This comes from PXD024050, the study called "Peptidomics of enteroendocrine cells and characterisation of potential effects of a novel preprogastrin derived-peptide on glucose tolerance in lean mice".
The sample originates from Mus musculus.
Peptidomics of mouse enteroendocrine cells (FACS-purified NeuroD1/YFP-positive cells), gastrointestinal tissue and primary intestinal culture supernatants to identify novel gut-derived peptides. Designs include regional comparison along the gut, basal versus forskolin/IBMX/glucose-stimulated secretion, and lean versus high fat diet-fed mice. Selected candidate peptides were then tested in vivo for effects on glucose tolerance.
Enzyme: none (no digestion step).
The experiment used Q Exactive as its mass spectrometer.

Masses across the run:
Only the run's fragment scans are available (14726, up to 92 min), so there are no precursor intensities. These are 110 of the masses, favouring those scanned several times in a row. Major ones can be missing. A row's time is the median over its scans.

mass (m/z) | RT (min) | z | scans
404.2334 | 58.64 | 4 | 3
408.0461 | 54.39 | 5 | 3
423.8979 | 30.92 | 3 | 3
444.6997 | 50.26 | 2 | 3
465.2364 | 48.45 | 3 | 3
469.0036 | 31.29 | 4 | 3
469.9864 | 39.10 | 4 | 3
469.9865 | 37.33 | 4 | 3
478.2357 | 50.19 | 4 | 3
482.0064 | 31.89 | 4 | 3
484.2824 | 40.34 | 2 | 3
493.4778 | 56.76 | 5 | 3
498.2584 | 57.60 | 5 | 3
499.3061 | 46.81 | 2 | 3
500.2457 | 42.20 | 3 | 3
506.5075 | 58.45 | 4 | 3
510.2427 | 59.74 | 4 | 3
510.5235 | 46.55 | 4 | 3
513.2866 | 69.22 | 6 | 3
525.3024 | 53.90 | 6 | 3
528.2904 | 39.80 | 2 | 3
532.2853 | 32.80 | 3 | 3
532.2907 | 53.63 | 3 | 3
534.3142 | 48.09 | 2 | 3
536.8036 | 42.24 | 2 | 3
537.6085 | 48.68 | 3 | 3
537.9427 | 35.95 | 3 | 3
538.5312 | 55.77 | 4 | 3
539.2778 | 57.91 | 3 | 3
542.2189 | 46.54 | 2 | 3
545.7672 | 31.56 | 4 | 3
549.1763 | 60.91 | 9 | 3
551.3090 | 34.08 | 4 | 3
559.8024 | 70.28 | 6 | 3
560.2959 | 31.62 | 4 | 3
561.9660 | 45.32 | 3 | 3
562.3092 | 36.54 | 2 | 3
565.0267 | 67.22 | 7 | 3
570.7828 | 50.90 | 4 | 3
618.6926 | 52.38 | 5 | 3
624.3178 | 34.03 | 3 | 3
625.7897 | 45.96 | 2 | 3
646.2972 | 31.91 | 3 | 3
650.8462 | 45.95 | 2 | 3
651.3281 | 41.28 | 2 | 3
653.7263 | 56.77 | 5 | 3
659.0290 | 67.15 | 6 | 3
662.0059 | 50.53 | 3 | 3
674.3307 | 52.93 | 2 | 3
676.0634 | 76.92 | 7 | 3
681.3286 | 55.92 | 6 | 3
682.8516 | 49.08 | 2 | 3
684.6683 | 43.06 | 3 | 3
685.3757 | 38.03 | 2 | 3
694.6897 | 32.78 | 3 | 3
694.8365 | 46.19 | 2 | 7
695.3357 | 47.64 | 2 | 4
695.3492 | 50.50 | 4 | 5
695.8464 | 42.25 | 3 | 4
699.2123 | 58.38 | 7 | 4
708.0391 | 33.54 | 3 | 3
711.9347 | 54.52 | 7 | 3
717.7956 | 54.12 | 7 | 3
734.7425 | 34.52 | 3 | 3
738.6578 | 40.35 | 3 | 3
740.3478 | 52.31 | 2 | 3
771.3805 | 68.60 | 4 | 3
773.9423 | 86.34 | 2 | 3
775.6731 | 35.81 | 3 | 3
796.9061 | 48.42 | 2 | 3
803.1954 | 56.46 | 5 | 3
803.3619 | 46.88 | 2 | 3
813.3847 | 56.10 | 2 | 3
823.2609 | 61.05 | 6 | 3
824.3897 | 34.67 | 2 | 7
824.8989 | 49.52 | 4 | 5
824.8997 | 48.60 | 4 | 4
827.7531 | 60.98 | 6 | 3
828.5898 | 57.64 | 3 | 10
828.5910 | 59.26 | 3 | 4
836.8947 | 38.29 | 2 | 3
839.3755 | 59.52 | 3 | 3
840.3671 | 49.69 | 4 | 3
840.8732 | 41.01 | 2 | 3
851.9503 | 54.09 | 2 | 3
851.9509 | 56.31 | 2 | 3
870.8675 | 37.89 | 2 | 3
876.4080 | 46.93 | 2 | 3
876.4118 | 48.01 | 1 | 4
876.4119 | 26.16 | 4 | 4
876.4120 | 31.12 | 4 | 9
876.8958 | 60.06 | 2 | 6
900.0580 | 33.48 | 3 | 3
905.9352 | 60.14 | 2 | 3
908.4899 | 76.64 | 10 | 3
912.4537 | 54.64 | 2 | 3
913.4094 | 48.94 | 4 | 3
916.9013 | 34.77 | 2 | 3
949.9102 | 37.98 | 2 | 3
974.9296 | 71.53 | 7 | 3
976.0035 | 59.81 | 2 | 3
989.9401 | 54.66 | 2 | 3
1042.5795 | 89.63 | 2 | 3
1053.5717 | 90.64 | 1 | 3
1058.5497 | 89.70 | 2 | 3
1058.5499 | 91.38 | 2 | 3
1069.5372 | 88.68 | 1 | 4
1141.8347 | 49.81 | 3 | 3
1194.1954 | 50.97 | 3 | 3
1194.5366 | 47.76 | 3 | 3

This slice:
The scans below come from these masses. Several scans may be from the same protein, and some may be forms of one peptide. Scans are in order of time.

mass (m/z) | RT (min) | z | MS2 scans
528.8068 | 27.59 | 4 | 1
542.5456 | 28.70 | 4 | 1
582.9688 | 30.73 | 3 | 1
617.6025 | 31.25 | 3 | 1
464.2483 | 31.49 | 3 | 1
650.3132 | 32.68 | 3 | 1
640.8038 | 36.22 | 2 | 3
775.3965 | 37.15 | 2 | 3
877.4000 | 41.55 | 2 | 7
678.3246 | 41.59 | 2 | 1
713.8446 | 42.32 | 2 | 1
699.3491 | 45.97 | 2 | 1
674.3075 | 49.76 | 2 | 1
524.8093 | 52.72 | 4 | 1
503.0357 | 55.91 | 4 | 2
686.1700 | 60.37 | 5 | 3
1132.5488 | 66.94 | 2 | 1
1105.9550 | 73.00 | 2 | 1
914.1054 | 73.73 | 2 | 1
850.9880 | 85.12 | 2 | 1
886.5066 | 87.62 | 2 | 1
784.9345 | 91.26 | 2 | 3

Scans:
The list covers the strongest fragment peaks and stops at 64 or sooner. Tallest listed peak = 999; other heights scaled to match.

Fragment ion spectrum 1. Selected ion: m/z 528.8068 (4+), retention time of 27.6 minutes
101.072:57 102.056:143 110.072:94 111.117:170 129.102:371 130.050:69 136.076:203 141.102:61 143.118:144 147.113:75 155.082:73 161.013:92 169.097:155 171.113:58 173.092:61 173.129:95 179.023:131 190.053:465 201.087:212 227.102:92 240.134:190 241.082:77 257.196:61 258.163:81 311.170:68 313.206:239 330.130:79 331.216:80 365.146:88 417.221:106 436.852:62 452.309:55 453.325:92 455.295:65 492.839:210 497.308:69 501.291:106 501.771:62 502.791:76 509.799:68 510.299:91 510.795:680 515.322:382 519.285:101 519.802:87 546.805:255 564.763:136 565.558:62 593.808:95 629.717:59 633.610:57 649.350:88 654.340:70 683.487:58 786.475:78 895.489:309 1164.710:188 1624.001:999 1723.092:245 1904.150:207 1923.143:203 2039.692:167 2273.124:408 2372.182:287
Top candidate: [+42.0106]-M[+15.9949]EAVPEKKKKVATVPGTLK, probable
From: Large ribosomal subunit protein uL30 (Rpl7, P14148)
Assigned peaks: [(102.056, "immonium E"), (129.102, "y1-H2O"), (147.113, "y1"), (190.053, "b1"), (258.163, "y5^2"), (497.308, "y5-H2O"), (515.322, "y5"), (786.475, "y8"), (1624.001, "y15"), (1723.092, "y16"), (1923.143, "y18")]

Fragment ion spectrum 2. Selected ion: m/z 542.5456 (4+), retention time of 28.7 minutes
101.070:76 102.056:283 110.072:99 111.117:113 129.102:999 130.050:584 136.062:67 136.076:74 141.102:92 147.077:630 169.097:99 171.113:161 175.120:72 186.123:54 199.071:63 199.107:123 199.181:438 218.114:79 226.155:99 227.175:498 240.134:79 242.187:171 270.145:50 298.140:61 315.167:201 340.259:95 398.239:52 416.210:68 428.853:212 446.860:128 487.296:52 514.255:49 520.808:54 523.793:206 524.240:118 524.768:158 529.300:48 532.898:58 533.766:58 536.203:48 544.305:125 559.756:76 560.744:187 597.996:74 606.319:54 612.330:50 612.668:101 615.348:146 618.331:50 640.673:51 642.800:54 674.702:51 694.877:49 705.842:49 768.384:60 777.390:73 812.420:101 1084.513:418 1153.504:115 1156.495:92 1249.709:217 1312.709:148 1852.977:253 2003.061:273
Top candidate: ILLKPKPSQEDSSEAKTPAQ, probable
From: Docking protein 4 (Dok4, Q99KE3)
Assigned peaks: [(101.070, "immonium Q"), (102.056, "immonium E"), (130.050, "y1-NH3"), (141.102, "internal-PA-CO"), (147.077, "y1"), (169.097, "internal-PA"), (171.113, "internal-TP-CO"), (199.107, "internal-TP"), (199.181, "a2"), (218.114, "y2"), (226.155, "internal-KP"), (227.175, "b2"), (242.187, "internal-LK"), (270.145, "internal-TPA"), (298.140, "y3-NH3"), (315.167, "y3"), (340.259, "b3"), (398.239, "internal-AKTP"), (416.210, "y4"), (544.305, "y5"), (615.348, "y6"), (618.331, "b17^3"), (812.420, "b15^2"), (1249.709, "b11"), (1852.977, "b17"), (2003.061, "b19-H2O")]

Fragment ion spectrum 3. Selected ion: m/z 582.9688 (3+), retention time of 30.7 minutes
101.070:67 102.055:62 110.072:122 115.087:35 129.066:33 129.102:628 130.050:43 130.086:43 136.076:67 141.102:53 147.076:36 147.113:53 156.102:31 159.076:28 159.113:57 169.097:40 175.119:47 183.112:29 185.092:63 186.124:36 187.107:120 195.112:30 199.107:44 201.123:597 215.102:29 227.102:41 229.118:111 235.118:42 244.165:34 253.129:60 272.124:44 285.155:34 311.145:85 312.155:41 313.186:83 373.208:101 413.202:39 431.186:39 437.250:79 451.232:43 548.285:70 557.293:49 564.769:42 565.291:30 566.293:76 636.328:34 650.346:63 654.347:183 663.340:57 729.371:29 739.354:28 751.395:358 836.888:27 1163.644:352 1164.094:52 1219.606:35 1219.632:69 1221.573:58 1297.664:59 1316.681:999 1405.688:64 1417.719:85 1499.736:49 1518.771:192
Top candidate: DITTPPNKEPPPSPEK, confident
From: Microtubule-associated protein 4 (Map4, P27546)
Assigned peaks: [(102.055, "immonium E"), (129.102, "y1-H2O"), (130.086, "y1-NH3"), (147.113, "y1"), (185.092, "internal-PS"), (187.107, "y3^2"), (195.112, "internal-PP"), (199.107, "internal-TP"), (201.123, "a2"), (227.102, "internal-EP"), (229.118, "b2"), (312.155, "b3-H2O"), (373.208, "y3"), (413.202, "b4-H2O"), (437.250, "internal-PPNK"), (557.293, "y5"), (566.293, "internal-PPNKE"), (636.328, "y6-H2O"), (654.347, "y6"), (663.340, "internal-PPNKEP"), (739.354, "b7"), (751.395, "y7"), (1219.632, "y11"), (1316.681, "y12"), (1417.719, "y13"), (1518.771, "y14")]

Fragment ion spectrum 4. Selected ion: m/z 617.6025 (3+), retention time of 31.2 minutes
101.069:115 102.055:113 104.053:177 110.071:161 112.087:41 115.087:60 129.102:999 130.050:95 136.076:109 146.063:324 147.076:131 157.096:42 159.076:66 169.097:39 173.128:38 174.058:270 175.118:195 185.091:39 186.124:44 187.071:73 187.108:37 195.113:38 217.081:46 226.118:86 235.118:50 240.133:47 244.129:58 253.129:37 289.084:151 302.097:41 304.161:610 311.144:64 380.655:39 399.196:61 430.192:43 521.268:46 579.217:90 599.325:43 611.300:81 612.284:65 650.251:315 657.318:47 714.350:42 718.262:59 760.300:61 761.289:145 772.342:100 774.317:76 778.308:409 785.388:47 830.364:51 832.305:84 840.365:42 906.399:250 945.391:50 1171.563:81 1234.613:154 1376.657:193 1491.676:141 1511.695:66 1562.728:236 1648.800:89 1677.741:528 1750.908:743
Top candidate: [+42.0106]-MDADKDNIKQAC[+57.0215]DER, confident
From: N-myc-interactor (Nmi, O35309)
Assigned peaks: [(101.069, "immonium Q"), (102.055, "immonium E"), (104.053, "immonium M"), (112.087, "immonium R-NH3"), (146.063, "a1"), (159.076, "internal-DA-CO"), (174.058, "b1"), (175.118, "y1"), (187.071, "internal-DA"), (244.129, "internal-DK"), (289.084, "b2"), (302.097, "internal-DAD"), (304.161, "y2"), (380.655, "y6-H2O^2"), (430.192, "internal-DADK"), (579.217, "y4"), (650.251, "y5"), (718.262, "b6"), (760.300, "y6-H2O"), (761.289, "y6-NH3"), (774.317, "b13^2"), (778.308, "y6"), (830.364, "y14-H2O^2"), (832.305, "b7"), (906.399, "y7"), (945.391, "b8"), (1376.657, "y11"), (1491.676, "y12"), (1562.728, "y13"), (1677.741, "y14")]

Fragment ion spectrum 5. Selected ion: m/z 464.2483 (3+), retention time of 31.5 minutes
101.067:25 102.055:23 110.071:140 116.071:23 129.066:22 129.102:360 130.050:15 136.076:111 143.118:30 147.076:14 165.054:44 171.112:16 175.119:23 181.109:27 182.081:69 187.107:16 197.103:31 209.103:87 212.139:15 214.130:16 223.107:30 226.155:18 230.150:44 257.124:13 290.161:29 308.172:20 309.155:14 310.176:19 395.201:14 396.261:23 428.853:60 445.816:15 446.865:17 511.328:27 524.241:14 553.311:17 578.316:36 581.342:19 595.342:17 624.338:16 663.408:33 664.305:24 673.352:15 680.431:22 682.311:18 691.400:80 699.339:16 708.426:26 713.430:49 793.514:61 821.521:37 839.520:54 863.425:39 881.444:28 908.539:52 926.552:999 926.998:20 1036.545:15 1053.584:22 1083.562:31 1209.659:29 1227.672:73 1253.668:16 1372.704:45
Top candidate: HAVSEGTKAVTKY, confident
From: Histone H2B type 1-C/E/G (H2bc4, Q6ZWY9) (or a close relative)
Assigned peaks: [(102.055, "immonium E"), (110.071, "immonium H"), (136.076, "immonium Y"), (147.076, "y2-NH3^2"), (181.109, "a2"), (182.081, "y1"), (209.103, "b2"), (290.161, "b3-H2O"), (308.172, "b3"), (310.176, "y2"), (395.201, "b4"), (524.241, "b5"), (664.305, "b7-H2O"), (682.311, "b7"), (863.425, "b9-H2O"), (881.444, "b9"), (1083.562, "y10"), (1209.659, "b12"), (1253.668, "y12")]

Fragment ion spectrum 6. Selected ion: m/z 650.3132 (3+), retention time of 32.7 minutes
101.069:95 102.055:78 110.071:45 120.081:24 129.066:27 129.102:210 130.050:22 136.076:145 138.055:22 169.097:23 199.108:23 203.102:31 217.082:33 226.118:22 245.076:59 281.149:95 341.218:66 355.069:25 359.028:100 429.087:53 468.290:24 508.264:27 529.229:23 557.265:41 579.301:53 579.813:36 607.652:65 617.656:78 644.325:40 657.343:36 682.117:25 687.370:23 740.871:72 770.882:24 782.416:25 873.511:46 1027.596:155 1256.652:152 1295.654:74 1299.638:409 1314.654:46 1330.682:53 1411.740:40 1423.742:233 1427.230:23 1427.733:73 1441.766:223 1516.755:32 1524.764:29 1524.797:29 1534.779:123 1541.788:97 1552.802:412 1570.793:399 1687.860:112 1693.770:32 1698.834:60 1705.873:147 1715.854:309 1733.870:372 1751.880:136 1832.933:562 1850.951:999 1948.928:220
Top candidate: QSYLGTERPSSVSSVHSE-[-0.9840], unlikely or TGSLPPTNTNVNTSTSEGAT, unlikely
More than one peptide fits the precursor and some of the fragments.
From: Nuclear receptor corepressor 1 (Ncor1, Q60974), if the peptide is right
Assigned peaks (top candidate): [(101.069, "a1"), (102.055, "immonium E"), (110.071, "immonium H"), (129.066, "y1-H2O"), (136.076, "immonium Y"), (557.265, "y5"), (644.325, "p-H2O^3"), (1299.638, "y12"), (1552.802, "y15-H2O"), (1570.793, "y15"), (1687.860, "a16"), (1698.834, "b16-NH3"), (1715.854, "b16"), (1733.870, "y16")]

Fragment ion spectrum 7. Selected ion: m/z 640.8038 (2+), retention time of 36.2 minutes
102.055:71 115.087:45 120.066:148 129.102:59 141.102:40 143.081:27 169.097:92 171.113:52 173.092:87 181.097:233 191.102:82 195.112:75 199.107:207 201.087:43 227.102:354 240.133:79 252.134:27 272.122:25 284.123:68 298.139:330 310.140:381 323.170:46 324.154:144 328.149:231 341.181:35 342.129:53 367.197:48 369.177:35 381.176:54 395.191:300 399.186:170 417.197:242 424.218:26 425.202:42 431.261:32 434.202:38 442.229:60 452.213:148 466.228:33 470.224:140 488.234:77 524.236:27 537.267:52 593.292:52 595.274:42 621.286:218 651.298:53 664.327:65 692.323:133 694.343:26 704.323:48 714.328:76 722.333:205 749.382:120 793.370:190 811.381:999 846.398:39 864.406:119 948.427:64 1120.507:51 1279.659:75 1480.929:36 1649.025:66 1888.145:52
Top candidate: AAPTEPPEAPEAT, confident
From: Triokinase/FMN cyclase (Tkfc, Q8VC30)
Assigned peaks: [(102.055, "y1-H2O"), (115.087, "a2"), (120.066, "y1"), (141.102, "internal-AP-CO"), (143.081, "b2"), (169.097, "internal-AP"), (171.113, "internal-PT-CO"), (173.092, "y2-H2O"), (181.097, "internal-PT-H2O"), (191.102, "y2"), (195.112, "internal-PP"), (199.107, "internal-PT"), (201.087, "internal-EA"), (227.102, "internal-EP"), (240.133, "b3"), (298.139, "internal-PEA"), (310.140, "internal-PTE-H2O"), (323.170, "b4-H2O"), (324.154, "internal-EPP"), (328.149, "internal-PTE"), (341.181, "b4"), (369.177, "internal-APEA"), (395.191, "internal-PPEA"), (399.186, "y4-H2O"), (417.197, "y4"), (425.202, "internal-PTEP"), (442.229, "a5"), (452.213, "b5-H2O"), (470.224, "b5"), (488.234, "y5"), (524.236, "internal-PEAPE"), (595.274, "internal-PEAPEA"), (621.286, "internal-PPEAPE"), (651.298, "internal-PTEPPE"), (664.327, "b7"), (714.328, "y7"), (793.370, "b8"), (811.381, "y8"), (846.398, "b9-H2O"), (864.406, "b9"), (1120.507, "y11-H2O")]

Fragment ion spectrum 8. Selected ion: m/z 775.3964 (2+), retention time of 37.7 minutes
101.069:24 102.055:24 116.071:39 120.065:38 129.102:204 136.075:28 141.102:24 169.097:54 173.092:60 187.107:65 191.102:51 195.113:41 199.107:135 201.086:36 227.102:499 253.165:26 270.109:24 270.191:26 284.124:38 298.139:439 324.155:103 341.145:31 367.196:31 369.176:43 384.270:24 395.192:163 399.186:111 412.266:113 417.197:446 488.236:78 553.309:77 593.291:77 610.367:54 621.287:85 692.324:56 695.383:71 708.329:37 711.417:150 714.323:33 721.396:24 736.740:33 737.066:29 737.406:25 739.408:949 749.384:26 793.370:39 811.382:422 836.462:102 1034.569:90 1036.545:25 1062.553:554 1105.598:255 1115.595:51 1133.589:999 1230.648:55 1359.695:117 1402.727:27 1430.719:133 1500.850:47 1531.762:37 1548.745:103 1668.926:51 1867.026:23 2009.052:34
Against scan 7, this peptide measures about 269.19 Da heavier. Shared peaks include scan 7's y1, y2, y4, y5, y7 and y8. Shifted by that mass: that scan's b2 to 412.266 (b4 here), b4 to 610.367 (b6 here), b5 to 739.408 (b7 here), b8 to 1062.553 (b10 here), b9 to 1133.589 (b11 here).
Top candidate: IRAAPTEPPEAPEAT, confident
From: Triokinase/FMN cyclase (Tkfc, Q8VC30)
Assigned peaks: [(102.055, "y1-H2O"), (120.065, "y1"), (141.102, "internal-AP-CO"), (169.097, "internal-AP"), (173.092, "y2-H2O"), (191.102, "y2"), (195.113, "internal-PP"), (199.107, "internal-PT"), (201.086, "internal-EA"), (227.102, "internal-EP"), (253.165, "b2-NH3"), (270.191, "b2"), (298.139, "internal-PEA"), (324.155, "internal-EPP"), (369.176, "internal-APEA"), (384.270, "a4"), (395.192, "internal-PPEA"), (399.186, "y4-H2O"), (412.266, "b4"), (417.197, "y4"), (488.236, "y5"), (610.367, "b6"), (621.287, "internal-PPEAPE"), (711.417, "a7"), (714.323, "y7"), (721.396, "b7-H2O"), (739.408, "b7"), (793.370, "y8-H2O"), (811.382, "y8"), (836.462, "b8"), (1062.553, "b10"), (1105.598, "a11"), (1115.595, "b11-H2O"), (1133.589, "b11"), (1230.648, "b12"), (1359.695, "b13"), (1402.727, "a14"), (1430.719, "b14")]

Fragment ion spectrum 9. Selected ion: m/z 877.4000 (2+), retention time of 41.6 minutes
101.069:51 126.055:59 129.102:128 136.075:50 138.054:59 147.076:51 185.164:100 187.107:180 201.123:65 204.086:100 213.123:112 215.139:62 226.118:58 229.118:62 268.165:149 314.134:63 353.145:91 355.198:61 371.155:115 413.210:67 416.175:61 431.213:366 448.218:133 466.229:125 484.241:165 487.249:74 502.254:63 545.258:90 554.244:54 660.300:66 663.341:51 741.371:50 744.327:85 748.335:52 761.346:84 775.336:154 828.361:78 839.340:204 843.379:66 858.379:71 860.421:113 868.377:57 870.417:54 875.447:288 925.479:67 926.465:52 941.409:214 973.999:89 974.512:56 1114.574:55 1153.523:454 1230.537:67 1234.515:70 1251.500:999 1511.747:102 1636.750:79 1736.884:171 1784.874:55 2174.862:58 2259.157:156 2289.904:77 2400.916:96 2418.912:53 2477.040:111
Top candidate: no confident match

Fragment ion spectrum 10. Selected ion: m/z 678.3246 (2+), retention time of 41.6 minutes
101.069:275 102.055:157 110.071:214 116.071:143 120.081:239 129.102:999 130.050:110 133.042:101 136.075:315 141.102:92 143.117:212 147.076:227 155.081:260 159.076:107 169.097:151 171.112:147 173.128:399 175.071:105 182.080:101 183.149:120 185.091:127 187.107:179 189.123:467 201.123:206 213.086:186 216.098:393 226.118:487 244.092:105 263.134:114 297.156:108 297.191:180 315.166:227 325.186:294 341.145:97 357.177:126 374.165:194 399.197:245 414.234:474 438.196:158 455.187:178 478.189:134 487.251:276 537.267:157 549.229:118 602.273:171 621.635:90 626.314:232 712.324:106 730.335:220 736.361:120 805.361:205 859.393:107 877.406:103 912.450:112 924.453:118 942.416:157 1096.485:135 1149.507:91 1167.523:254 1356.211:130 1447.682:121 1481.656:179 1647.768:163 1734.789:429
Top candidate: SSAQLDQPDPGAVA, confident
From: Triokinase/FMN cyclase (Tkfc, Q8VC30)
Assigned peaks: [(101.069, "immonium Q"), (147.076, "a2"), (171.112, "y2-H2O"), (175.071, "b2"), (189.123, "y2"), (226.118, "internal-PGA"), (325.186, "internal-PGAV"), (341.145, "internal-DQP"), (357.177, "internal-QLD"), (374.165, "b4"), (414.234, "y5"), (438.196, "internal-QPDP"), (487.251, "b5"), (537.267, "internal-PDPGAV"), (602.273, "b6"), (626.314, "y7"), (712.324, "b7-H2O"), (730.335, "b7"), (736.361, "y8-H2O"), (942.416, "b9"), (1096.485, "b11"), (1149.507, "b12-H2O"), (1167.523, "b12")]

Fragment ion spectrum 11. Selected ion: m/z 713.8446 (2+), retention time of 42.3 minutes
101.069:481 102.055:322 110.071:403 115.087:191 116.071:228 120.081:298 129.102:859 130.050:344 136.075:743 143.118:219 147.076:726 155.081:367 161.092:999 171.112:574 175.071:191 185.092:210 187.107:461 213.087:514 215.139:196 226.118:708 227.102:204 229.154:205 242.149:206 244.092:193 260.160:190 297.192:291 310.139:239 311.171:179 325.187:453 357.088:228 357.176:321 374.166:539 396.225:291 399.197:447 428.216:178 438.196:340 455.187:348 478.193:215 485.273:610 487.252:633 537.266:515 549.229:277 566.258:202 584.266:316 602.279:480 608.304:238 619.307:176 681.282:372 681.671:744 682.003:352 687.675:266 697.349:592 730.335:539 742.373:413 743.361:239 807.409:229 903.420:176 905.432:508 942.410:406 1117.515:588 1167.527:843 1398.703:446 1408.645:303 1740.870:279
Relative to scan 10, the neutral mass is about 71.04 Da heavier. Shared peaks include scan 10's b2, b4, b5, b6, b7, b9 and b12. Shifted by that mass: scan 10's y2 to 260.160 (y3 here), y5 to 485.273 (y6 here), y7 to 697.349 (y8 here).
Top candidate: SSAQLDQPDPGAVAA, confident
From: Triokinase/FMN cyclase (Tkfc, Q8VC30)
Assigned peaks: [(101.069, "immonium Q"), (147.076, "a2"), (161.092, "y2"), (175.071, "b2"), (226.118, "internal-PGA"), (242.149, "y3-H2O"), (260.160, "y3"), (310.139, "internal-PDP"), (325.187, "internal-PGAV"), (357.176, "internal-QLD"), (374.166, "b4"), (396.225, "internal-PGAVA"), (428.216, "internal-AQLD"), (438.196, "internal-QPDP"), (485.273, "y6"), (487.252, "b5"), (537.266, "internal-PDPGAV"), (584.266, "b6-H2O"), (602.279, "b6"), (697.349, "y8"), (730.335, "b7"), (942.410, "b9"), (1167.527, "b12")]

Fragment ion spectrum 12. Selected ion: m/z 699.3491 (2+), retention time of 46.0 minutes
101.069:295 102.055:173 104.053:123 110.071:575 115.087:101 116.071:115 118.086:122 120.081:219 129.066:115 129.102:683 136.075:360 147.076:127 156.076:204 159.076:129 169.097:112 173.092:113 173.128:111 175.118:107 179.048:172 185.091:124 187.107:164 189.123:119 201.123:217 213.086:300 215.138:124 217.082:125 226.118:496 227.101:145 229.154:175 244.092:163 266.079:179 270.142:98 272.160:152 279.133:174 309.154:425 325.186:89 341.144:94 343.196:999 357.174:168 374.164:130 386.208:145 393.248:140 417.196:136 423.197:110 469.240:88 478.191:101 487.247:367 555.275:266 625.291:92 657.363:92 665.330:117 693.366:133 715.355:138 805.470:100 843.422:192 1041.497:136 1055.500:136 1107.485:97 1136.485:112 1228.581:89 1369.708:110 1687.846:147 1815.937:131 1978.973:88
Top candidate: ISSAQLDQPDPGAV, confident
From: Triokinase/FMN cyclase (Tkfc, Q8VC30)
Assigned peaks: [(118.086, "y1"), (173.128, "a2"), (189.123, "y2"), (201.123, "b2"), (226.118, "internal-PGA"), (270.142, "b3-H2O"), (325.186, "y4-H2O"), (341.144, "internal-DQP"), (343.196, "y4"), (357.174, "internal-QLD"), (374.164, "internal-SSAQ"), (469.240, "b5-H2O"), (487.247, "b5"), (555.275, "y6"), (665.330, "y7-H2O"), (715.355, "b7"), (843.422, "b8"), (1055.500, "b10")]

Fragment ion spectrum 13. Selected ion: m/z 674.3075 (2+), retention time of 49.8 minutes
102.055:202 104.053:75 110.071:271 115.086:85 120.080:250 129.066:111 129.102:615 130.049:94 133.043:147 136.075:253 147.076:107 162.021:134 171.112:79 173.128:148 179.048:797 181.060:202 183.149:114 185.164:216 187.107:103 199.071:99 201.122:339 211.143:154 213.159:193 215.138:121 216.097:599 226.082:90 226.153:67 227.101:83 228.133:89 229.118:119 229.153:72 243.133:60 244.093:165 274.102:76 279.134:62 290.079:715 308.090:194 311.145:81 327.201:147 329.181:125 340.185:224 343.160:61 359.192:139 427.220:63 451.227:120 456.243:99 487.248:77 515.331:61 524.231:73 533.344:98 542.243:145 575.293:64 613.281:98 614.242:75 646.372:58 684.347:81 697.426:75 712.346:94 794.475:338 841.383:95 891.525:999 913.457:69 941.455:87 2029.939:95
Top candidate: SQLPLESDAVEC[+57.0215], probable
From: Heterogeneous nuclear ribonucleoprotein K (Hnrnpk, P61979)
Assigned peaks: [(102.055, "immonium E"), (133.043, "immonium C(cam)"), (179.048, "y1"), (199.071, "b2-NH3"), (216.097, "b2"), (274.102, "internal-SDA"), (290.079, "y2-H2O"), (308.090, "y2"), (329.181, "b3"), (340.185, "internal-PLE"), (427.220, "internal-PLES"), (542.243, "internal-PLESD"), (613.281, "internal-PLESDA"), (913.457, "a9"), (941.455, "b9")]

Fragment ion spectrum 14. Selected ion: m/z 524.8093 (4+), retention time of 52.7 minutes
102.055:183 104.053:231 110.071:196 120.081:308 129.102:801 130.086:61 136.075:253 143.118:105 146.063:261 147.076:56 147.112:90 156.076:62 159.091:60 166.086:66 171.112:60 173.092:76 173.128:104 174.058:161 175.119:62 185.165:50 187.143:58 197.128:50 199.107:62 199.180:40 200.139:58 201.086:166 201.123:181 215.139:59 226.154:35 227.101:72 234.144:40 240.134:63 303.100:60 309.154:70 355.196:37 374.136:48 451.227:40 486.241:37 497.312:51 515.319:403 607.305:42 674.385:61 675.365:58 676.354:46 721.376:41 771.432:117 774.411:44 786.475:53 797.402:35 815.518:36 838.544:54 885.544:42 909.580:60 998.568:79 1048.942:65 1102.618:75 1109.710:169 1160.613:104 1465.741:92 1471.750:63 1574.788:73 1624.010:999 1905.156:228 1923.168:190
Against scan 1, this peptide measures about 15.99 Da lighter. Recurring here: that scan's y1, y5, y8, y15 and y18. Moved by the same mass: that scan's b1 to 174.058.
Top candidate: [+42.0106]-MEAVPEKKKKVATVPGTLK, probable
From: Large ribosomal subunit protein uL30 (Rpl7, P14148)
Assigned peaks: [(102.055, "immonium E"), (104.053, "immonium M"), (129.102, "y1-H2O"), (130.086, "y1-NH3"), (146.063, "a1"), (147.112, "y1"), (174.058, "b1"), (201.123, "y4-NH3^2"), (303.100, "b2"), (355.196, "internal-PEK"), (374.136, "b3"), (497.312, "y5-H2O"), (515.319, "y5"), (786.475, "y8"), (885.544, "y9"), (1624.010, "y15"), (1905.156, "y18-H2O"), (1923.168, "y18")]

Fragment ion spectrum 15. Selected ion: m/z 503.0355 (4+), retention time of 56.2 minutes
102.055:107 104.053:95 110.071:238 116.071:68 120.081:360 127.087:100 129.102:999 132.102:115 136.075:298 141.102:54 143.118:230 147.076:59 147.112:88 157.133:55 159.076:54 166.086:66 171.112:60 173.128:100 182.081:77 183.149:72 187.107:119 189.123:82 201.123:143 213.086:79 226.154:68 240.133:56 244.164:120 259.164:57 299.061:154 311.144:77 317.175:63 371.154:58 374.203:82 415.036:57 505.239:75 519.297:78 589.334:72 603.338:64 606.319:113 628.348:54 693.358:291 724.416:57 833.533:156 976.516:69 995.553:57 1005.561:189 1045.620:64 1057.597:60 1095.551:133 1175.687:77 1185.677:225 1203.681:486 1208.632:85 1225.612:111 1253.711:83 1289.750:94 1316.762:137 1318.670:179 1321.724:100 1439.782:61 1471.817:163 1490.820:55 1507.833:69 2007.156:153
Top candidate: KVLKQVHPDTGISSKAMGI, probable
From: Histone H2B type 1-C/E/G (H2bc4, Q6ZWY9) (or a close relative)
Assigned peaks: [(104.053, "immonium M"), (110.071, "immonium H"), (132.102, "y1"), (171.112, "y2-H2O"), (189.123, "y2"), (371.154, "internal-PDTG"), (374.203, "internal-SSKA"), (519.297, "y5"), (606.319, "y6"), (693.358, "y7"), (833.533, "b7"), (1045.620, "b9"), (1175.687, "a11"), (1185.677, "b11-H2O"), (1203.681, "b11"), (1316.762, "b12"), (1490.820, "b14")]

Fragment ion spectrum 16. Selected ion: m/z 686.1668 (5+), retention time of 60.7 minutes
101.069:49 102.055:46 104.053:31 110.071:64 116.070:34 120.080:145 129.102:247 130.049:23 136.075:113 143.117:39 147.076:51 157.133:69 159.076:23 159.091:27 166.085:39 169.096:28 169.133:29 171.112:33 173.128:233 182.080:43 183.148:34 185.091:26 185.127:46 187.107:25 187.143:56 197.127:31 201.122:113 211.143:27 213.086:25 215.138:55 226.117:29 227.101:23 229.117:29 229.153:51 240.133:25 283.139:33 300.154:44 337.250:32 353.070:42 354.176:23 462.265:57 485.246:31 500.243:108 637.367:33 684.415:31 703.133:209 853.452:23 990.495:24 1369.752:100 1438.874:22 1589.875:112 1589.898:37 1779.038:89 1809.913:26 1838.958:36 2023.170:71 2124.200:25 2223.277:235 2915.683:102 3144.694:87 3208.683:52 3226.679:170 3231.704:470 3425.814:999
Top candidate: no reliable match

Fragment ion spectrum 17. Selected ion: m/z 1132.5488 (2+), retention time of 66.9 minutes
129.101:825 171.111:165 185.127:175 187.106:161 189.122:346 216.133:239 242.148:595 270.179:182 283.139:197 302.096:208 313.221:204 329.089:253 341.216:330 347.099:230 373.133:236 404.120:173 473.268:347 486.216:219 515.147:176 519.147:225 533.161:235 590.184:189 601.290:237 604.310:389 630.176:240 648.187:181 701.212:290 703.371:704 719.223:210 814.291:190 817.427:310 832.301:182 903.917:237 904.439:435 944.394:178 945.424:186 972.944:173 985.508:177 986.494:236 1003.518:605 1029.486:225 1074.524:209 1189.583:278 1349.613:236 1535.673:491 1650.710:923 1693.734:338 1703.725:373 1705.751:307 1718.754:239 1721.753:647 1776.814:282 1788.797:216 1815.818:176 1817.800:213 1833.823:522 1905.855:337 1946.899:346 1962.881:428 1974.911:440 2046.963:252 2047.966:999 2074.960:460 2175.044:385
Top candidate: [+42.0106]-SSKKMVNSVEGC[+57.0215]ADDALAGLVA, confident
From: Triokinase/FMN cyclase (Tkfc, Q8VC30)
Assigned peaks: [(171.111, "y2-H2O"), (185.127, "internal-AL"), (187.106, "internal-SV"), (189.122, "y2"), (216.133, "internal-SK"), (242.148, "internal-LAG"), (270.179, "internal-GLV"), (302.096, "internal-ADD"), (329.089, "internal-EGC[+57.0215]-H2O"), (341.216, "y4-H2O"), (347.099, "internal-EGC[+57.0215]"), (373.133, "internal-ADDA"), (404.120, "internal-GC[+57.0215]AD"), (473.268, "b4"), (604.310, "b5"), (703.371, "b6"), (817.427, "b7"), (904.439, "b8"), (972.944, "b19-H2O^2"), (985.508, "b9-H2O"), (986.494, "b9-NH3"), (1003.518, "b9"), (1029.486, "b20-H2O^2"), (1189.583, "b11"), (1349.613, "b12"), (1535.673, "b14"), (1650.710, "b15"), (1693.734, "a16"), (1703.725, "b16-H2O"), (1721.753, "b16"), (1817.800, "b17-NH3"), (1905.855, "b18"), (1962.881, "b19"), (2175.044, "b21")]

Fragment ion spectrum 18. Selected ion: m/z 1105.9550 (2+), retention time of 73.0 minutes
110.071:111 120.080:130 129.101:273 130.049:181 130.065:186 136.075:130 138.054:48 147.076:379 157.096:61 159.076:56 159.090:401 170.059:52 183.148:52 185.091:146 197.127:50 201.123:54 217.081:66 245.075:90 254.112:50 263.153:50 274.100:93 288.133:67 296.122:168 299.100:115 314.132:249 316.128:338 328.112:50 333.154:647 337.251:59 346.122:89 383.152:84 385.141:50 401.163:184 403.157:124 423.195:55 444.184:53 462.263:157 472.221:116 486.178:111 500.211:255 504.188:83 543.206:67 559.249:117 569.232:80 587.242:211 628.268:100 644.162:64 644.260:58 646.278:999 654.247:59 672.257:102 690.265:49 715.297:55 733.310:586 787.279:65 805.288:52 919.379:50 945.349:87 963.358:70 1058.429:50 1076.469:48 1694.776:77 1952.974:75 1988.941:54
Top candidate: SADETWDSAIDTWSPSEWQ, probable
From: Heterogeneous nuclear ribonucleoprotein K (Hnrnpk, P61979)
Assigned peaks: [(130.049, "y1-NH3"), (147.076, "y1"), (157.096, "internal-SP-CO"), (159.076, "b2"), (159.090, "immonium W"), (185.091, "internal-SP"), (217.081, "internal-DT"), (245.075, "internal-DE"), (274.100, "b3"), (288.133, "internal-TW"), (296.122, "internal-PSE-H2O"), (314.132, "internal-PSE"), (316.128, "y2-NH3"), (328.112, "internal-DET-H2O"), (333.154, "y2"), (346.122, "internal-DET"), (401.163, "internal-SPSE"), (403.157, "internal-TWD"), (444.184, "y3-H2O"), (486.178, "b5-H2O"), (500.211, "internal-PSEW"), (504.188, "b5"), (628.268, "y5-H2O"), (646.278, "y5"), (672.257, "b6-H2O"), (690.265, "b6"), (715.297, "y6-H2O"), (733.310, "y6"), (787.279, "b7-H2O"), (805.288, "b7"), (919.379, "y7"), (945.349, "b9-H2O"), (963.358, "b9"), (1058.429, "b10-H2O")]

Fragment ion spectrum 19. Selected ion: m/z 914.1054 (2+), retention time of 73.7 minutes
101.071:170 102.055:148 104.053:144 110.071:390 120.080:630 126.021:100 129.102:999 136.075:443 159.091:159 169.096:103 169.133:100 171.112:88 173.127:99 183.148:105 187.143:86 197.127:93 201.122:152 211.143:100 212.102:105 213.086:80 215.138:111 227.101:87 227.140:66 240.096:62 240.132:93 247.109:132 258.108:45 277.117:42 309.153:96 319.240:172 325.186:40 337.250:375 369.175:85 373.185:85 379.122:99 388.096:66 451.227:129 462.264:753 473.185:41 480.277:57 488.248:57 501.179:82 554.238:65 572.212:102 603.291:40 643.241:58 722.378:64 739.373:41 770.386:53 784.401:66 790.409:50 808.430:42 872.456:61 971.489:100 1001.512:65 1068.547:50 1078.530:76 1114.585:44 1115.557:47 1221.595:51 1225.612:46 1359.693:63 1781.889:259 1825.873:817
Top candidate: none found

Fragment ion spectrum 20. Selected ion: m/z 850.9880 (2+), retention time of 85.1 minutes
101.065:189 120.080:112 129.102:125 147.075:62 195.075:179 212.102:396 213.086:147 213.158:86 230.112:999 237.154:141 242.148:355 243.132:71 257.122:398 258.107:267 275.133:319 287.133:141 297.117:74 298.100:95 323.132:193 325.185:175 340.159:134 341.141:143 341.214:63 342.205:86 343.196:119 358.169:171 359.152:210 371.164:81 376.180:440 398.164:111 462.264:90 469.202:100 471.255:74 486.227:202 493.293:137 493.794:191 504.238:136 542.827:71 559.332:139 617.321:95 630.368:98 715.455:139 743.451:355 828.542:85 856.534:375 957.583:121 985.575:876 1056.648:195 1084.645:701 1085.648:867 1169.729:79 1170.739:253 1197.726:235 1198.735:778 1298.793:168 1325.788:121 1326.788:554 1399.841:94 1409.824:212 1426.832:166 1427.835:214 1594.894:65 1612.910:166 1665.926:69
Top candidate: AAIFRAILEVLQTQGA, confident
From: Triokinase/FMN cyclase (Tkfc, Q8VC30)
Assigned peaks: [(120.080, "immonium F"), (147.075, "y2"), (212.102, "internal-QT-H2O"), (213.158, "internal-VL"), (230.112, "internal-QT"), (242.148, "internal-LQ"), (243.132, "internal-LE"), (257.122, "y3-H2O"), (258.107, "y3-NH3"), (275.133, "y3"), (287.133, "internal-TQG"), (325.185, "internal-LQT-H2O"), (341.214, "internal-VLQ"), (343.196, "internal-LQT"), (358.169, "y4-H2O"), (359.152, "y4-NH3"), (376.180, "y4"), (471.255, "internal-LQTQ"), (486.227, "y5-H2O"), (493.293, "b9^2"), (504.238, "y5"), (542.827, "b10^2"), (559.332, "b5"), (617.321, "y6"), (630.368, "b6"), (715.455, "a7"), (743.451, "b7"), (828.542, "a8"), (856.534, "b8"), (957.583, "a9"), (985.575, "b9"), (1056.648, "a10"), (1084.645, "b10"), (1085.648, "b10 isotope"), (1169.729, "a11"), (1197.726, "b11"), (1325.788, "b12"), (1426.832, "b13"), (1427.835, "b13 isotope"), (1594.894, "b15-NH3")]

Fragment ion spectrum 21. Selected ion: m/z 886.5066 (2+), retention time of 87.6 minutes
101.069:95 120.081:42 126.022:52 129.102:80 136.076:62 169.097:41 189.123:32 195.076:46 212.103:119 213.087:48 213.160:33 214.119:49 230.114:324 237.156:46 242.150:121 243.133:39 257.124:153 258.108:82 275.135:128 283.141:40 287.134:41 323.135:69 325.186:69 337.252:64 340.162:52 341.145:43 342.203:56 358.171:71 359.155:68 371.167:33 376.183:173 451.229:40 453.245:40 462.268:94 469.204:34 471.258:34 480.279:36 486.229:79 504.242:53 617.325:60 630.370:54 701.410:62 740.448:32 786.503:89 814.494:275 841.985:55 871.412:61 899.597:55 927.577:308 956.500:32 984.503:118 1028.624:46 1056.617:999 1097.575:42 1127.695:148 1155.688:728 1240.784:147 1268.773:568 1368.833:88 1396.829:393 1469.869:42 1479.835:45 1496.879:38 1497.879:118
Against scan 20, this peptide measures about 71.04 Da heavier. Recurring here: scan 20's y3, y4, y5 and y6. Moved by the same mass: scan 20's b5 to 630.370 (b6 here), b6 to 701.410 (b7 here), b7 to 814.494 (b8 here), b8 to 927.577 (b9 here), b9 to 1056.617 (b10 here).
Top candidate: AAAIFRAILEVLQTQGA, confident
From: Triokinase/FMN cyclase (Tkfc, Q8VC30)
Assigned peaks: [(120.081, "immonium F"), (212.103, "internal-QT-H2O"), (213.160, "internal-VL"), (214.119, "b3"), (230.114, "internal-QT"), (242.150, "internal-LQ"), (243.133, "internal-LE"), (257.124, "y3-H2O"), (258.108, "y3-NH3"), (275.135, "y3"), (287.134, "internal-TQG"), (342.203, "internal-LEV"), (358.171, "y4-H2O"), (359.155, "y4-NH3"), (376.183, "y4"), (471.258, "internal-LQTQ"), (486.229, "y5-H2O"), (504.242, "y5"), (617.325, "y6"), (630.370, "b6"), (701.410, "b7"), (786.503, "a8"), (814.494, "b8"), (841.985, "b16^2"), (927.577, "b9"), (1028.624, "a10"), (1056.617, "b10"), (1127.695, "a11"), (1155.688, "b11"), (1240.784, "a12"), (1268.773, "b12"), (1368.833, "a13"), (1396.829, "b13"), (1497.879, "b14")]

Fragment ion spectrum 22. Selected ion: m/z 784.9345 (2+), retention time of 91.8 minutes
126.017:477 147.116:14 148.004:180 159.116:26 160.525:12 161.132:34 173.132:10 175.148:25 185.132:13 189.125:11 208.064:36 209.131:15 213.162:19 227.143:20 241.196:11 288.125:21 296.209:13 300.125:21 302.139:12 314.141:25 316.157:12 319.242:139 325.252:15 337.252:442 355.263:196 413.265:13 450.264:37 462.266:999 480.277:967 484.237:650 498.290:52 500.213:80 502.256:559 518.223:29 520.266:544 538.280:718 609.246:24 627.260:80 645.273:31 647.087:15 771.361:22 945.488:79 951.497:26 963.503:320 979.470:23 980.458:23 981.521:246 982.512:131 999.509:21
Top candidate: no peptide assigned

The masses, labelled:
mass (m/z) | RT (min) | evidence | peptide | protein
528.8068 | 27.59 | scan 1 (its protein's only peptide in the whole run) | [+42.0106]-M[+15.9949]EAVPEKKKKVATVPGTLK | Rpl7 (rests on one peptide)
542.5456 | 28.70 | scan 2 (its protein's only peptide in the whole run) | ILLKPKPSQEDSSEAKTPAQ | Dok4 (rests on one peptide)
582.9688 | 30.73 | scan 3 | DITTPPNKEPPPSPEK | Map4
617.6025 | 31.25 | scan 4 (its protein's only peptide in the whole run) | [+42.0106]-MDADKDNIKQAC[+57.0215]DER | Nmi (rests on one peptide)
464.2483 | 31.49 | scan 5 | HAVSEGTKAVTKY | H2bc4 (or a close relative)
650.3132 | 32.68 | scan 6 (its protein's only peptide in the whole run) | QSYLGTERPSSVSSVHSE-[-0.9840] (only a guess) | Ncor1, if the peptide is right (rests on one peptide)
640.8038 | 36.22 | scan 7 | AAPTEPPEAPEAT | Tkfc
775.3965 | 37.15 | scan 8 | IRAAPTEPPEAPEAT | Tkfc
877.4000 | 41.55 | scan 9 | unassigned | -
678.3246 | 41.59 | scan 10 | SSAQLDQPDPGAVA | Tkfc
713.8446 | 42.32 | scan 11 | SSAQLDQPDPGAVAA | Tkfc
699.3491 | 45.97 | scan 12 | ISSAQLDQPDPGAV | Tkfc
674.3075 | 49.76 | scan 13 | SQLPLESDAVEC[+57.0215] | Hnrnpk
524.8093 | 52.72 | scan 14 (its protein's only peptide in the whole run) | [+42.0106]-MEAVPEKKKKVATVPGTLK | Rpl7 (rests on one peptide)
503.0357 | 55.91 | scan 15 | KVLKQVHPDTGISSKAMGI | H2bc4 (or a close relative)
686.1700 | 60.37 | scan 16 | unassigned | -
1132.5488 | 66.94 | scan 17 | [+42.0106]-SSKKMVNSVEGC[+57.0215]ADDALAGLVA | Tkfc
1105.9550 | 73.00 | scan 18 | SADETWDSAIDTWSPSEWQ | Hnrnpk
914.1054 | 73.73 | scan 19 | unassigned | -
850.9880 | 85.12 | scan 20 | AAIFRAILEVLQTQGA | Tkfc
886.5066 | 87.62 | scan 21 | AAAIFRAILEVLQTQGA | Tkfc
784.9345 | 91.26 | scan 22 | unassigned | -

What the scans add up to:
- Scans 5 and 15: 2 peptides of Histone H2B type 1-C/E/G (H2bc4, Q6ZWY9). These scans cover residues 44-62 and 110-122 of its 126 residues. Each could also come from a close relative.
- Scans 7, 8, 10, 11, 12, 17, 20 and 21: 8 peptides of Triokinase/FMN cyclase (Tkfc, Q8VC30). These scans cover residues 2-23, 350-364 and 547-578 of its 578 residues.
- Scans 13 and 18: 2 peptides of Heterogeneous nuclear ribonucleoprotein K (Hnrnpk, P61979). These scans cover residues 121-132 and 340-358 of its 463 residues.